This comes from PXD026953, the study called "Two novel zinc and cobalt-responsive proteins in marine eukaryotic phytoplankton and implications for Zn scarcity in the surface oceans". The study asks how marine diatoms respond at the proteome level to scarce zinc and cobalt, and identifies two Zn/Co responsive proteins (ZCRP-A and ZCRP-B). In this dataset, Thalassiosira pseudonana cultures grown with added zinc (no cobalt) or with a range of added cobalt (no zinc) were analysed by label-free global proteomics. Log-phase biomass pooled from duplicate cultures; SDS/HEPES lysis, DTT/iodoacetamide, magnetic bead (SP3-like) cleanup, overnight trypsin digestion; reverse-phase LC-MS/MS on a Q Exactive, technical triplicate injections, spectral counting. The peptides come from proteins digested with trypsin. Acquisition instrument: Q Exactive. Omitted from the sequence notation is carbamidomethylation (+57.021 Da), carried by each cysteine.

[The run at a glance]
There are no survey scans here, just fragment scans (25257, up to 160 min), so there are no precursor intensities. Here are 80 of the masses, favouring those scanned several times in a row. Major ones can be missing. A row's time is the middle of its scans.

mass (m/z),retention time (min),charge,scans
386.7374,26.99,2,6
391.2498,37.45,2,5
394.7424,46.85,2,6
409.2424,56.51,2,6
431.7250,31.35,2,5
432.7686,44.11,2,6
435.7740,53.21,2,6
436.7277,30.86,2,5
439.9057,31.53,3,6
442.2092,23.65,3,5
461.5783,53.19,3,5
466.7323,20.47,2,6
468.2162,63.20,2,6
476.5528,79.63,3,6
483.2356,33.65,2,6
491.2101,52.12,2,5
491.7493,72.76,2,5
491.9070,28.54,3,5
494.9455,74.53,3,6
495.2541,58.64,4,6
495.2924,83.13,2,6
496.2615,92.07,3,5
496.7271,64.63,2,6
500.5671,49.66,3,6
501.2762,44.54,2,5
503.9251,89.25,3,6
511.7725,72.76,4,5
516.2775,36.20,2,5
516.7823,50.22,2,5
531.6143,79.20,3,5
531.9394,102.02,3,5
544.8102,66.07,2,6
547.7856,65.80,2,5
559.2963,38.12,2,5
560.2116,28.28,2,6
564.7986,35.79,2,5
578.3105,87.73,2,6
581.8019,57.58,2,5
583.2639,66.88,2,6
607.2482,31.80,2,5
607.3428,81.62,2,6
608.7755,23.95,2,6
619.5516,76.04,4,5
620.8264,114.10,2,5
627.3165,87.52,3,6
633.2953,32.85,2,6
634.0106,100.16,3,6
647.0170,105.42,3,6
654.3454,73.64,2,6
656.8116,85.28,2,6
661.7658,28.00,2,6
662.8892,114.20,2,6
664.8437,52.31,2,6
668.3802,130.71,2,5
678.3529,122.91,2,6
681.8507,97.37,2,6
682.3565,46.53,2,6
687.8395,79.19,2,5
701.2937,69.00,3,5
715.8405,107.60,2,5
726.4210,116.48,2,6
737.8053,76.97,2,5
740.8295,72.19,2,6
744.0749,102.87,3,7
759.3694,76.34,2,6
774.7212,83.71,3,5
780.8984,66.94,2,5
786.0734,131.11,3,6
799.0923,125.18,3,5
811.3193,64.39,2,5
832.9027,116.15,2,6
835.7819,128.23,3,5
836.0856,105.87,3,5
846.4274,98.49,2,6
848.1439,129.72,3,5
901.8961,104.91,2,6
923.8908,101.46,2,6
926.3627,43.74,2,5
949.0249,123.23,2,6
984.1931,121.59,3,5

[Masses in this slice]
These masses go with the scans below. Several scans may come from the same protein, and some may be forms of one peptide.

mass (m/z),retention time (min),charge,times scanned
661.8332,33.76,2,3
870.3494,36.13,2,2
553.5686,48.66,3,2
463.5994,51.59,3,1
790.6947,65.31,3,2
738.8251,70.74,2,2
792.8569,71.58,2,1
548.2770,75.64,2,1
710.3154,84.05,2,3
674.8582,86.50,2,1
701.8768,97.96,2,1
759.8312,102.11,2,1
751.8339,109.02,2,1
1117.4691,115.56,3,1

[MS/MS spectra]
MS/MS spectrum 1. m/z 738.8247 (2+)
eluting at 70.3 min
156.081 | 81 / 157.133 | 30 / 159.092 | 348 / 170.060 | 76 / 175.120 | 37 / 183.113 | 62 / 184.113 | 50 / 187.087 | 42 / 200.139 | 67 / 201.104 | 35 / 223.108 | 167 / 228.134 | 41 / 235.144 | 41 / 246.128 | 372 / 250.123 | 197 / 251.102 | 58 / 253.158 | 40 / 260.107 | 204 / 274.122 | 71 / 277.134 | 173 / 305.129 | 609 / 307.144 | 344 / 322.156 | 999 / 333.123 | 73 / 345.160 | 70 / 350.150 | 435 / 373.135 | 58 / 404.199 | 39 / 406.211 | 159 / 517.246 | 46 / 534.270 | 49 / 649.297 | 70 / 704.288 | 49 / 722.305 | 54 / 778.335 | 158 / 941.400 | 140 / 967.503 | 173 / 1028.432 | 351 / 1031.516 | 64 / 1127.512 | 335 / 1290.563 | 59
Putative IDs:
1) WYVSYEDQVCK	0.99
Protein: Copper induced cell-surface protein (THAPSDRAFT_24571, B8CAV0, Thalassiosira pseudonana)
Annotated peaks: a2 at 322.156, b2 at 350.150, y8 at 1028.432, imm(W) at 159.092, y2 at 307.144, y9 at 1127.512, internal VC at 260.107, internal SY-CO at 223.108, y3 at 406.211, y6 at 778.335, y7 at 941.400, y5 at 649.297, internal QV-CO at 200.139, y10 at 1290.563, internal SY at 251.102, internal EDQ at 373.135, y4 at 534.270, y4-NH3 at 517.246, internal QV at 228.134

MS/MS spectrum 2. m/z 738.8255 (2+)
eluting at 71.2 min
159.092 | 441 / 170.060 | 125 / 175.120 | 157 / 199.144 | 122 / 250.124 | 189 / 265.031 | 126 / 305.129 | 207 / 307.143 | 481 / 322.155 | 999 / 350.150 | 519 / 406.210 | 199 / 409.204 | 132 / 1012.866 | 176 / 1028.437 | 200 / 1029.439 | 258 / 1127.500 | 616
Same precursor as scan 1. Shared peaks include scan 1's b2, y2, y3, y8 and y9.
Putative IDs:
1) WYVSYEDQVCK	0.90
Protein: Copper induced cell-surface protein (THAPSDRAFT_24571, B8CAV0, Thalassiosira pseudonana)
Annotated peaks: a2 at 322.155, y9 at 1127.500, b2 at 350.150, y2 at 307.143, imm(W) at 159.092, y8 iso1 at 1029.439, y8 at 1028.437, y3 at 406.210

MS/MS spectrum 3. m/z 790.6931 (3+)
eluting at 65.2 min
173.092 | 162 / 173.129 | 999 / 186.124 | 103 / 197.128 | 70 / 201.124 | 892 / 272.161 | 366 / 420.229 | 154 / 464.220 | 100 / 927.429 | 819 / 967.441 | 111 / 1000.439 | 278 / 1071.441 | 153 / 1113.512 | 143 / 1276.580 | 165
Putative IDs:
1) SLATPVGTGM(ox)YYADPSEGHCLK	0.90
Protein: Copper induced cell-surface protein (THAPSDRAFT_24571, B8CAV0, Thalassiosira pseudonana)
Annotated peaks: a2 at 173.129, b2 at 201.124, y8 at 927.429, b3 at 272.161, y11 at 1276.580, internal AT at 173.092, y3 at 420.229, y10 at 1113.512, y8^2 at 464.220, internal PV at 197.128

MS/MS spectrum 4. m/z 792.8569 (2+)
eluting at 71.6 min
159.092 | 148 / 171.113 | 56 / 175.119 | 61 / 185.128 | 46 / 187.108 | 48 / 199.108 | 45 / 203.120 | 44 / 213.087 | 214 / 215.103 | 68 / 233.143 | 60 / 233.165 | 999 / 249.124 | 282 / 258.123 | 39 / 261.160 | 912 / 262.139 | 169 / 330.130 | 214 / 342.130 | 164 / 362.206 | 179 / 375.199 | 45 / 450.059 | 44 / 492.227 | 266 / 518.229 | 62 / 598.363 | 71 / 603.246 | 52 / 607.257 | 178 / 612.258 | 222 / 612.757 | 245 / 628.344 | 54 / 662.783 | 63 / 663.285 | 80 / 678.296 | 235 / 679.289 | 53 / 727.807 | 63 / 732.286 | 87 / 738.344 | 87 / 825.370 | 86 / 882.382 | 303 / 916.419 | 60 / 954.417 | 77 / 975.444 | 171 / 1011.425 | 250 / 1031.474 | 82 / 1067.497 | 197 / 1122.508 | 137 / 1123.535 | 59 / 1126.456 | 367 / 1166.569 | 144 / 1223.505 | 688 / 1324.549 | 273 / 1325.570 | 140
Putative IDs:
1) IFTPDEGFADTEDK	0.99
Protein: Uncharacterized protein (THAPSDRAFT_24077, B8C8P1, Thalassiosira pseudonana)
Annotated peaks: a2 at 233.165, b2 at 261.160, y11 at 1223.505, y10 at 1126.456, y8 at 882.382, internal FT at 249.124, y12 at 1324.549, y4 at 492.227, y9 at 1011.425, y11^2 iso1 at 612.757, y6 at 678.296, y11^2 at 612.258, internal PD at 213.087, b3 at 362.206, y5 at 607.257, y2 at 262.139, internal PDE at 342.130, y7 at 825.370, y12^2 iso1 at 663.285, y12^2 at 662.783, y13-NH3^2 at 727.807, internal TP-CO at 171.113, y11-H2O^2 at 603.246, internal TP at 199.108

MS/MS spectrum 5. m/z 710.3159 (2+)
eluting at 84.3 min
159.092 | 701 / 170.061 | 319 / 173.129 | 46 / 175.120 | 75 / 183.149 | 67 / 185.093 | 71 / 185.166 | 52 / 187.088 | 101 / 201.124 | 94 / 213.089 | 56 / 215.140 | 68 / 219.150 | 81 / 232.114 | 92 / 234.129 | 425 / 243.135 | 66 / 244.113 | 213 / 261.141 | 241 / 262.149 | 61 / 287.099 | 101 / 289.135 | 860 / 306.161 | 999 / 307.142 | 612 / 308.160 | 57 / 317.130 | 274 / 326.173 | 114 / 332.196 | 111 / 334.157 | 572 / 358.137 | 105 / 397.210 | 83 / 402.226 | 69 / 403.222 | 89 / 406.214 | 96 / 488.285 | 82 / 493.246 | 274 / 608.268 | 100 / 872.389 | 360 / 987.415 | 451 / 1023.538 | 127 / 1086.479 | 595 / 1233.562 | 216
Putative IDs:
1) WFVDYTDSVCK	0.99
Protein: Copper induced cell-surface protein (THAPSDRAFT_24571, B8CAV0, Thalassiosira pseudonana)
Annotated peaks: a2 at 306.161, y2-H2O at 289.135, imm(W) at 159.092, y2 at 307.142, y9 at 1086.479, b2 at 334.157, y8 at 987.415, y7 at 872.389, y4 at 493.246, y10 at 1233.562, y5 at 608.268, y3 at 406.214

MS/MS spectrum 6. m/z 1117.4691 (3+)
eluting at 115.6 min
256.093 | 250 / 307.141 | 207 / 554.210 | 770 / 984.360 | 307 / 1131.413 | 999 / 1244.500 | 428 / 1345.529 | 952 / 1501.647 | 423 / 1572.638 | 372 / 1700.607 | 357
Putative IDs:
1) DCATGGSDATCGGILENVAGVTLFDDAESCCK	0.60
Protein: Copper induced cell-surface protein (THAPSDRAFT_24571, B8CAV0, Thalassiosira pseudonana), if the peptide is right
Annotated peaks: y9 at 1131.413, y11 at 1345.529, y4 at 554.210, y10 at 1244.500, y13 at 1501.647, y14 at 1572.638, y2 at 307.141

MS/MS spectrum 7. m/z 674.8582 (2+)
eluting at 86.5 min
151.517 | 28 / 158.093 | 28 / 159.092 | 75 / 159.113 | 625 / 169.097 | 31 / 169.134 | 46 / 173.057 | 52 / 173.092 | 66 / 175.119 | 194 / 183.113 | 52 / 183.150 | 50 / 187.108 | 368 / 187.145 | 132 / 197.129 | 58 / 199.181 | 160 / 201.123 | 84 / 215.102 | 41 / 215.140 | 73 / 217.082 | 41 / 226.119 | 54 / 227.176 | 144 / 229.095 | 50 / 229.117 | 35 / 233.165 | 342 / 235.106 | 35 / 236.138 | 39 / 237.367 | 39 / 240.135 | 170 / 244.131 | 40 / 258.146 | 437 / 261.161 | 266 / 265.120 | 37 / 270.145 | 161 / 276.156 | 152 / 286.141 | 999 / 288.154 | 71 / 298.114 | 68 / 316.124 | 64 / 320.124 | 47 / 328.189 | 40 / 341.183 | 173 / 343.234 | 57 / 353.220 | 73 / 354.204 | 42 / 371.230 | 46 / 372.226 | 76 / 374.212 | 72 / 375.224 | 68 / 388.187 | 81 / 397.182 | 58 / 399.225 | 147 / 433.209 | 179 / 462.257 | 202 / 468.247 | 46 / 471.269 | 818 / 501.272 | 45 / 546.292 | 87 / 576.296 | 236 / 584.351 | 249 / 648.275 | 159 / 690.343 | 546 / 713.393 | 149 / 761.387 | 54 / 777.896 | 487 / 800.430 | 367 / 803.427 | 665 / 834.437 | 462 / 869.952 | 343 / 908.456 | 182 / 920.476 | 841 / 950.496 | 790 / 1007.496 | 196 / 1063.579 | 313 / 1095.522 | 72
Putative IDs:
1) GDILFLNNSVEK	0.99
Protein: Signal peptidase complex catalytic subunit SEC11 (THAPSDRAFT_26418, B8CCB4, Thalassiosira pseudonana)
Annotated peaks: b3 at 286.141, y8 at 950.496, y7 at 803.427, y6 at 690.343, a3 at 258.146, y9 at 1063.579, y5 at 576.296, y4 at 462.257, y2 at 276.156, b4 at 399.225, b5 at 546.292, y3 at 375.224, internal NNS-H2O at 298.114, internal NNS at 316.124, b2 at 173.057, a4 at 371.230

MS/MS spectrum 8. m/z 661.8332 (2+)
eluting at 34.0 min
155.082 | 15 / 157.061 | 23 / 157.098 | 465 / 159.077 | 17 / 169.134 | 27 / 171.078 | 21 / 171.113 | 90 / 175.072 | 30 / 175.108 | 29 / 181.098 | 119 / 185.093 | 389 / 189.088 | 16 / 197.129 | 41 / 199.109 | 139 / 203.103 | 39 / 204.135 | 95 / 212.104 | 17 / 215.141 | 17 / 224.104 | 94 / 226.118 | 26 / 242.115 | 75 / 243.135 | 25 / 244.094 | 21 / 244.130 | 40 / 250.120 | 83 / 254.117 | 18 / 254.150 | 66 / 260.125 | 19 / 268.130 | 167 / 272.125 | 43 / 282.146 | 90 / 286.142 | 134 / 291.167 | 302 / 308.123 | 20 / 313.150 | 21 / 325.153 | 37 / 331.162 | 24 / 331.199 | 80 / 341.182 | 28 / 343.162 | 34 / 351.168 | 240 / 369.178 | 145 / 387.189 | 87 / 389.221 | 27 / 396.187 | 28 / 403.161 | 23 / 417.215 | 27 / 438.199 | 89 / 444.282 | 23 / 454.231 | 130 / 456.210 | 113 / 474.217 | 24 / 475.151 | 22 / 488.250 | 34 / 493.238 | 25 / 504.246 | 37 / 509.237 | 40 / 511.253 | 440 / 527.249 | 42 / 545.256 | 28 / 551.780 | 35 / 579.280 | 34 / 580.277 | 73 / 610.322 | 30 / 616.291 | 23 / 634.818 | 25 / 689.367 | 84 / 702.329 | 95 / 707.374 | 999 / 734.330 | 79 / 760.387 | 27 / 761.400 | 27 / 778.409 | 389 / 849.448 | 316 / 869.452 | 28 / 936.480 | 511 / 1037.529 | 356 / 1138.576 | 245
Putative IDs:
1) SPTTSAAPVGYSGK	0.99
Protein: Copper induced cell-surface protein (THAPSDRAFT_24571, B8CAV0, Thalassiosira pseudonana)
Annotated peaks: y7 at 707.374, y10 at 936.480, a2 at 157.098, y5 at 511.253, y8 at 778.409, b2 at 185.093, y11 at 1037.529, y9 at 849.448, y3 at 291.167, y12 at 1138.576, b3-H2O at 268.130, b4-H2O at 369.178, internal PT at 199.109, b3 at 286.142, y4 at 454.231, internal PT-H2O at 181.098, b5-H2O at 456.210, y2 at 204.135, internal PT-CO at 171.113, b4 at 387.189, y7-H2O at 689.367, internal TSA-H2O at 242.115, internal PVG at 254.150, b6-H2O at 527.249, internal PV at 197.129, internal TT at 203.103, internal PVGYS at 504.246, y6 at 610.322, internal TT-CO at 175.108, b6 at 545.256, internal PV-CO at 169.134, internal PVGY at 417.215, y5-H2O at 493.238, internal TSAA at 331.162, b5 at 474.217, b7 at 616.291, internal TS-H2O at 171.078, internal GYS at 308.123, internal TSA at 260.125, internal SA at 159.077, internal TS at 189.088

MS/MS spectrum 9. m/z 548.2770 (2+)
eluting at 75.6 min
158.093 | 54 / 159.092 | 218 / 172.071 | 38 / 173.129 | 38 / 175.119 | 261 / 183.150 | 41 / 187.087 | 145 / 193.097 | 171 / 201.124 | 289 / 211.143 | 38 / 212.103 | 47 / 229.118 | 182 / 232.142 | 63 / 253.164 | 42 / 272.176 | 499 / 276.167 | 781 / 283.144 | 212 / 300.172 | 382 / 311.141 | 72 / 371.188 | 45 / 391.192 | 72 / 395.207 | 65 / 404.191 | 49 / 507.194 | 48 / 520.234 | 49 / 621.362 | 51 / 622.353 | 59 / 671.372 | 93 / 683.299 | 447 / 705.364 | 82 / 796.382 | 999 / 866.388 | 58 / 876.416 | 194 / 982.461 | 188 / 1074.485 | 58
Putative IDs:
1) IWLYEDTR	0.99
Protein: Small nuclear ribonucleoprotein E (THAPSDRAFT_34672, B8C5K6, Thalassiosira pseudonana)
Annotated peaks: y6 at 796.382, y2 at 276.167, a2 at 272.176, y5 at 683.299, b2 at 300.172, y1 at 175.119, imm(W) at 159.092, y7 at 982.461, b5 at 705.364, y3 at 391.192, y1-NH3 at 158.093, y4 at 520.234

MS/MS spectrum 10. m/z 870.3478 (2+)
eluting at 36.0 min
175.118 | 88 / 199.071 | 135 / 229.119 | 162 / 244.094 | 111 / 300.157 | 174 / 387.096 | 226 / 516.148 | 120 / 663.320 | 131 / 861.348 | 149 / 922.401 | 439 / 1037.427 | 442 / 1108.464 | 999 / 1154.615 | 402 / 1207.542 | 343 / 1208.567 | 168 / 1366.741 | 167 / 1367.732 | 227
Putative IDs:
1) QDCEVADGSDCGGITR	0.90
Protein: Copper induced cell-surface protein (THAPSDRAFT_24571, B8CAV0, Thalassiosira pseudonana)
Annotated peaks: y11 at 1108.464, y10 at 1037.427, y9 at 922.401, y12 at 1207.542, b3-NH3 at 387.096, internal EVA at 300.157, internal EV at 229.119, precursor-H2O^2 at 861.348, y6 at 663.320, b2 at 244.094, y1 at 175.118

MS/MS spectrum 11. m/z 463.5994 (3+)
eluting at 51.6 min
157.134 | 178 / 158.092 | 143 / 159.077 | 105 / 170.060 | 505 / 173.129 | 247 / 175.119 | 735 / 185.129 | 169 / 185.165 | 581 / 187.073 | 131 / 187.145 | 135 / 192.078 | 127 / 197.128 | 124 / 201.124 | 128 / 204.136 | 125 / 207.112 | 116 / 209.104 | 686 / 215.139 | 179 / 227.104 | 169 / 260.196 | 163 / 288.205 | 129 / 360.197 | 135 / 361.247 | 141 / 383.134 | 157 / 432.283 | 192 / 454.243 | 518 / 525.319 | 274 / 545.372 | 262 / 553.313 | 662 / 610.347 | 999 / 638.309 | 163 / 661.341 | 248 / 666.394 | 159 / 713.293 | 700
Putative IDs: unidentified

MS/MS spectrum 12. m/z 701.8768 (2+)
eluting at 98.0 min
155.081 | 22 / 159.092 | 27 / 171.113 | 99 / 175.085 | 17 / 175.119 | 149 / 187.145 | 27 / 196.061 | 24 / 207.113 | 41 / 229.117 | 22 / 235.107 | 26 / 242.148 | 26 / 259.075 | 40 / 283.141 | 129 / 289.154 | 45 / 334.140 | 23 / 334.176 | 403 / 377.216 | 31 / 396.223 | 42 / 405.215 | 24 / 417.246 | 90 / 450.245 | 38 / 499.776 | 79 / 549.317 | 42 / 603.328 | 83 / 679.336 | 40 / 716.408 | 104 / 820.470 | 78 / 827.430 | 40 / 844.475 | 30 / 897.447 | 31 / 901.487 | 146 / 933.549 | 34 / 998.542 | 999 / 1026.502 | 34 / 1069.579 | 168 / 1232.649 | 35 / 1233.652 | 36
Putative IDs:
1) GLYAPGQLWLER	0.99
Protein: Signal peptidase complex catalytic subunit SEC11 (THAPSDRAFT_26418, B8CCB4, Thalassiosira pseudonana)
Annotated peaks: y8 at 998.542, b3 at 334.176, y9 at 1069.579, y1 at 175.119, y7 at 901.487, internal PGQ at 283.141, y5 at 716.408, b2 at 171.113, y3 at 417.246, y4 at 603.328, y8^2 at 499.776, internal PGQL at 396.223, internal YA-CO at 207.113, y10 iso1 at 1233.652, y10 at 1232.649, a4 at 377.216, y6 at 844.475, imm(W) at 159.092, internal YA at 235.107, internal QL at 242.148, b4 at 405.215, internal PG at 155.081

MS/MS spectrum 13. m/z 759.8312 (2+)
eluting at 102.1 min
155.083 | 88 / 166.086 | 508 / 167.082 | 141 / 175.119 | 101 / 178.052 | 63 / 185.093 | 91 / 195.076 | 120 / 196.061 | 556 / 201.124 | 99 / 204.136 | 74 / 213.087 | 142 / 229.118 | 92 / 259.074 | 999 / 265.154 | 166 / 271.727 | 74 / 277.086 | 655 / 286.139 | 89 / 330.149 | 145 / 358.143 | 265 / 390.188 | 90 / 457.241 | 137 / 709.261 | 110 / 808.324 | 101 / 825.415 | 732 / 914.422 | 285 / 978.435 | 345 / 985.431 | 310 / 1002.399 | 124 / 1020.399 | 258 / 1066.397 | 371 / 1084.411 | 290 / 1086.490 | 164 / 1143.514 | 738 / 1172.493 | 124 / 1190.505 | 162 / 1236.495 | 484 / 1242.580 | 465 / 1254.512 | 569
Putative IDs:
1) EM(ox)VGTCPGVDLGVF and a sodium ion in place of a proton (+21.982 Da), position not fixed by the fragments	0.90
Protein: Uncharacterized protein (THAPSDRAFT_24077, B8C8P1, Thalassiosira pseudonana)
Annotated peaks: b2-H2O at 259.074, y11 at 1143.514, y8 at 825.415, b2 at 277.086, b12 at 1254.512, y1 at 166.086, b12-H2O at 1236.495, y12 at 1242.580, b10-H2O at 1066.397, b10 at 1084.411, b3-H2O at 358.143, y2 at 265.154, y10 at 1086.490, b2-CH4SO at 213.087, internal PG at 155.083

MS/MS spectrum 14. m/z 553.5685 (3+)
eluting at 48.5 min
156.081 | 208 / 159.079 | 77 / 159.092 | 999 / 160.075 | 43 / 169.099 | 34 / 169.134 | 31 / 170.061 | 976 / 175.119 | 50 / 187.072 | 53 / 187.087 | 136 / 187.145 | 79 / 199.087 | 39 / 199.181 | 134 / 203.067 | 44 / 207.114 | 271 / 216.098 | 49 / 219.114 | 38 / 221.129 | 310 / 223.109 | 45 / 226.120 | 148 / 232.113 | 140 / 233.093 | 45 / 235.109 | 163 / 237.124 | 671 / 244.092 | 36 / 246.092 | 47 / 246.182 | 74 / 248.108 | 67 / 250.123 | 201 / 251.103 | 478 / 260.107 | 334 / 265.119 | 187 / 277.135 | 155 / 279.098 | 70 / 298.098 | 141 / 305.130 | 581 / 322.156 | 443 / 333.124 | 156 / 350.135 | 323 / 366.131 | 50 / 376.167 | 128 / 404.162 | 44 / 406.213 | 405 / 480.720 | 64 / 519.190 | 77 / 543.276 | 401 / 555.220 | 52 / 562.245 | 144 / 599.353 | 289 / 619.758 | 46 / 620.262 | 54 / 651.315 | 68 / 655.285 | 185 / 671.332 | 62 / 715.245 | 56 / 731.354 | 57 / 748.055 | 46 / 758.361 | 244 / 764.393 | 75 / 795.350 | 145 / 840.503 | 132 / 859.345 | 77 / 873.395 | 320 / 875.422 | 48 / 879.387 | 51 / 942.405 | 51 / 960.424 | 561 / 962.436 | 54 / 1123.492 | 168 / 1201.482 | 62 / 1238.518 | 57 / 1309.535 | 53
Putative IDs:
1) WYADYSDSQHCVK	0.99
Protein: Copper induced cell-surface protein (THAPSDRAFT_24571, B8CAV0, Thalassiosira pseudonana)
Annotated peaks: imm(W) at 159.092, y8 at 960.424, a2 at 322.156, y3 at 406.213, y4 at 543.276, internal YAD at 350.135, y7 at 873.395, y6 at 758.361, y11^2 at 655.285, y9 at 1123.492, y9^2 at 562.245, y2 at 246.182, y8^2 at 480.720, y5 at 671.332, y10 at 1238.518, y10^2 iso1 at 620.262, y11 at 1309.535, y8-H2O at 942.405, internal DYS at 366.131, y10^2 at 619.758

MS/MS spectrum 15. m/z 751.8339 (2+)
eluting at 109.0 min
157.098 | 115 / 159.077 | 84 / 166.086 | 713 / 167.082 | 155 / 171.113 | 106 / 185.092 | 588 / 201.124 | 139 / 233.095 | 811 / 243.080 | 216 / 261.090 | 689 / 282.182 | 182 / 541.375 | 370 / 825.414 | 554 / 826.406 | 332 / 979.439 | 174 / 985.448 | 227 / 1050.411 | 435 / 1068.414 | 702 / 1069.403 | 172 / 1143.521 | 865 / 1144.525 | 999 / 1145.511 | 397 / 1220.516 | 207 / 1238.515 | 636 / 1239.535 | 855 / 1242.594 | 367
Against scan 13, the neutral mass is about 15.99 Da lighter. Recurring here: scan 13's y1, y8, y11 and y12. Moved by the same mass: that scan's b2 to 261.090, b10 to 1068.414, b12 to 1238.515.
Putative IDs:
1) EMVGTCPGVDLGVF with a sodium ion in place of a proton (+21.982 Da) (unlocalised)	0.90
Protein: Uncharacterized protein (THAPSDRAFT_24077, B8C8P1, Thalassiosira pseudonana)
Annotated peaks: y11 iso1 at 1144.525, y11 at 1143.521, a2 at 233.095, y1 at 166.086, b10 at 1068.414, b2 at 261.090, b12 at 1238.515, y8 at 825.414, b10-H2O at 1050.411, y12 at 1242.594, y9 at 985.448, b2-H2O at 243.080, b12-H2O at 1220.516, internal VG at 157.098, internal LG at 171.113, internal GT at 159.077

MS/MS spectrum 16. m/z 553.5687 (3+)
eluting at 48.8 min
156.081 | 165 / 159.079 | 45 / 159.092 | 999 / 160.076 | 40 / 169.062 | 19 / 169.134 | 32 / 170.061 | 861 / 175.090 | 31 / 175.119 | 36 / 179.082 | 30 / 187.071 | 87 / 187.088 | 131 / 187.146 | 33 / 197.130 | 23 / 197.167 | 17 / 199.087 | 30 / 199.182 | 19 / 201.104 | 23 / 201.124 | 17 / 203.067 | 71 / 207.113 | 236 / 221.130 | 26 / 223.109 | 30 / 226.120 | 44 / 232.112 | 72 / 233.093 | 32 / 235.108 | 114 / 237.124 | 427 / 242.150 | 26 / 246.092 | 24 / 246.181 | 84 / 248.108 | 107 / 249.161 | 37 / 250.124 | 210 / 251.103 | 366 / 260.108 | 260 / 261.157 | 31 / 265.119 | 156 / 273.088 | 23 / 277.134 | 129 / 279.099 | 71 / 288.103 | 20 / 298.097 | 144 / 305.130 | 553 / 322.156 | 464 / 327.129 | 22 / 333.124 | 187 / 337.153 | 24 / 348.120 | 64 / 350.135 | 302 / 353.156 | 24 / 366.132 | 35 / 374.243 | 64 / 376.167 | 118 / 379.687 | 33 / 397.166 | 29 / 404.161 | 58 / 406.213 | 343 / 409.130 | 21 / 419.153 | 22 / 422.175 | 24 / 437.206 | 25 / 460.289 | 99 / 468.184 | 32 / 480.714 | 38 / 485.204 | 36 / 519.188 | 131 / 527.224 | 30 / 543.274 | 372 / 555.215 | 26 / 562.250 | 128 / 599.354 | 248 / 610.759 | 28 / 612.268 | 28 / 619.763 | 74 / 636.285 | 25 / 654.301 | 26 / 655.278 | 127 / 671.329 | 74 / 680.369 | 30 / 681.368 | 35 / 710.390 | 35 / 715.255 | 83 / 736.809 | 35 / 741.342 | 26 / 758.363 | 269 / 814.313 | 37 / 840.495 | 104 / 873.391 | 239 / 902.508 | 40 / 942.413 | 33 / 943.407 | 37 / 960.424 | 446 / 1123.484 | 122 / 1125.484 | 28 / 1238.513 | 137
The same precursor as scan 14 and at about the same time. Recurring here: that scan's y7, y8, y8^2, y9, y9^2, y10, y10^2 and y11^2.
Putative IDs:
1) WYADYSDSQHCVK	0.99
Protein: Copper induced cell-surface protein (THAPSDRAFT_24571, B8CAV0, Thalassiosira pseudonana)
Annotated peaks: imm(W) at 159.092, a2 at 322.156, y8 at 960.424, y4 at 543.274, y3 at 406.213, internal YAD at 350.135, y6 at 758.363, y7 at 873.391, y10 at 1238.513, y9^2 at 562.250, y11^2 at 655.278, y9 at 1123.484, y2 at 246.181, y5 at 671.329, y10^2 at 619.763, internal DYS-H2O at 348.120, y8^2 at 480.714, y8-NH3 at 943.407, internal DYS at 366.132, y12^2 at 736.809, y6^2 at 379.687, y8-H2O at 942.413, internal DSQH at 468.184, internal HCV at 397.166, y10-H2O^2 at 610.759, y6-NH3 at 741.342, y5-NH3 at 654.301, y7^2 at 437.206, internal SQH at 353.156

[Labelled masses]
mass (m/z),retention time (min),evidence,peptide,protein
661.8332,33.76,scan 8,SPTTSAAPVGYSGK,Copper induced cell-surface protein (B8CAV0)
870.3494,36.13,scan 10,QDCEVADGSDCGGITR,Copper induced cell-surface protein (B8CAV0)
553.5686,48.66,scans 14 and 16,WYADYSDSQHCVK,Copper induced cell-surface protein (B8CAV0)
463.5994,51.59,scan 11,unlabelled,-
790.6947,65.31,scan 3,SLATPVGTGM(ox)YYADPSEGHCLK,Copper induced cell-surface protein (B8CAV0)
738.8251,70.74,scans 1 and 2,WYVSYEDQVCK,Copper induced cell-surface protein (B8CAV0)
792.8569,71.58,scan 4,IFTPDEGFADTEDK,Uncharacterized protein (B8C8P1)
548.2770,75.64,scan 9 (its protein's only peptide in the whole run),IWLYEDTR,Small nuclear ribonucleoprotein E (B8C5K6) (rests on one peptide)
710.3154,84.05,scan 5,WFVDYTDSVCK,Copper induced cell-surface protein (B8CAV0)
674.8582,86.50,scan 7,GDILFLNNSVEK,Signal peptidase complex catalytic subunit SEC11 (B8CCB4)
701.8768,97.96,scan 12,GLYAPGQLWLER,Signal peptidase complex catalytic subunit SEC11 (B8CCB4)
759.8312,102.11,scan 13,EM(ox)VGTCPGVDLGVF with a sodium ion in place of a proton (+21.982 Da); the site is not settled,Uncharacterized protein (B8C8P1)
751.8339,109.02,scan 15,"EMVGTCPGVDLGVF and a sodium ion in place of a proton (+21.982 Da), position not fixed by the fragments",Uncharacterized protein (B8C8P1)
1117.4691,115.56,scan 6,DCATGGSDATCGGILENVAGVTLFDDAESCCK (uncertain),"Copper induced cell-surface protein (B8CAV0), if the peptide is right"

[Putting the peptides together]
- Scans 1, 2, 3, 5, 8, 10, 14 and 16: 6 peptides of Copper induced cell-surface protein (THAPSDRAFT_24571, B8CAV0, Thalassiosira pseudonana). These scans cover residues 46-72, 105-126, 169-193 and 264-276 of its 602 residues. Scan 6 may belong here too.
- Scans 4, 13 and 15: 2 peptides of Uncharacterized protein (THAPSDRAFT_24077, B8C8P1, Thalassiosira pseudonana). These scans cover residues 210-223 and 331-344 of its 344 residues.
- Scans 7 and 12: 2 peptides of Signal peptidase complex catalytic subunit SEC11 (THAPSDRAFT_26418, B8CCB4, Thalassiosira pseudonana). These scans cover residues 65-76 and 124-135 of its 180 residues.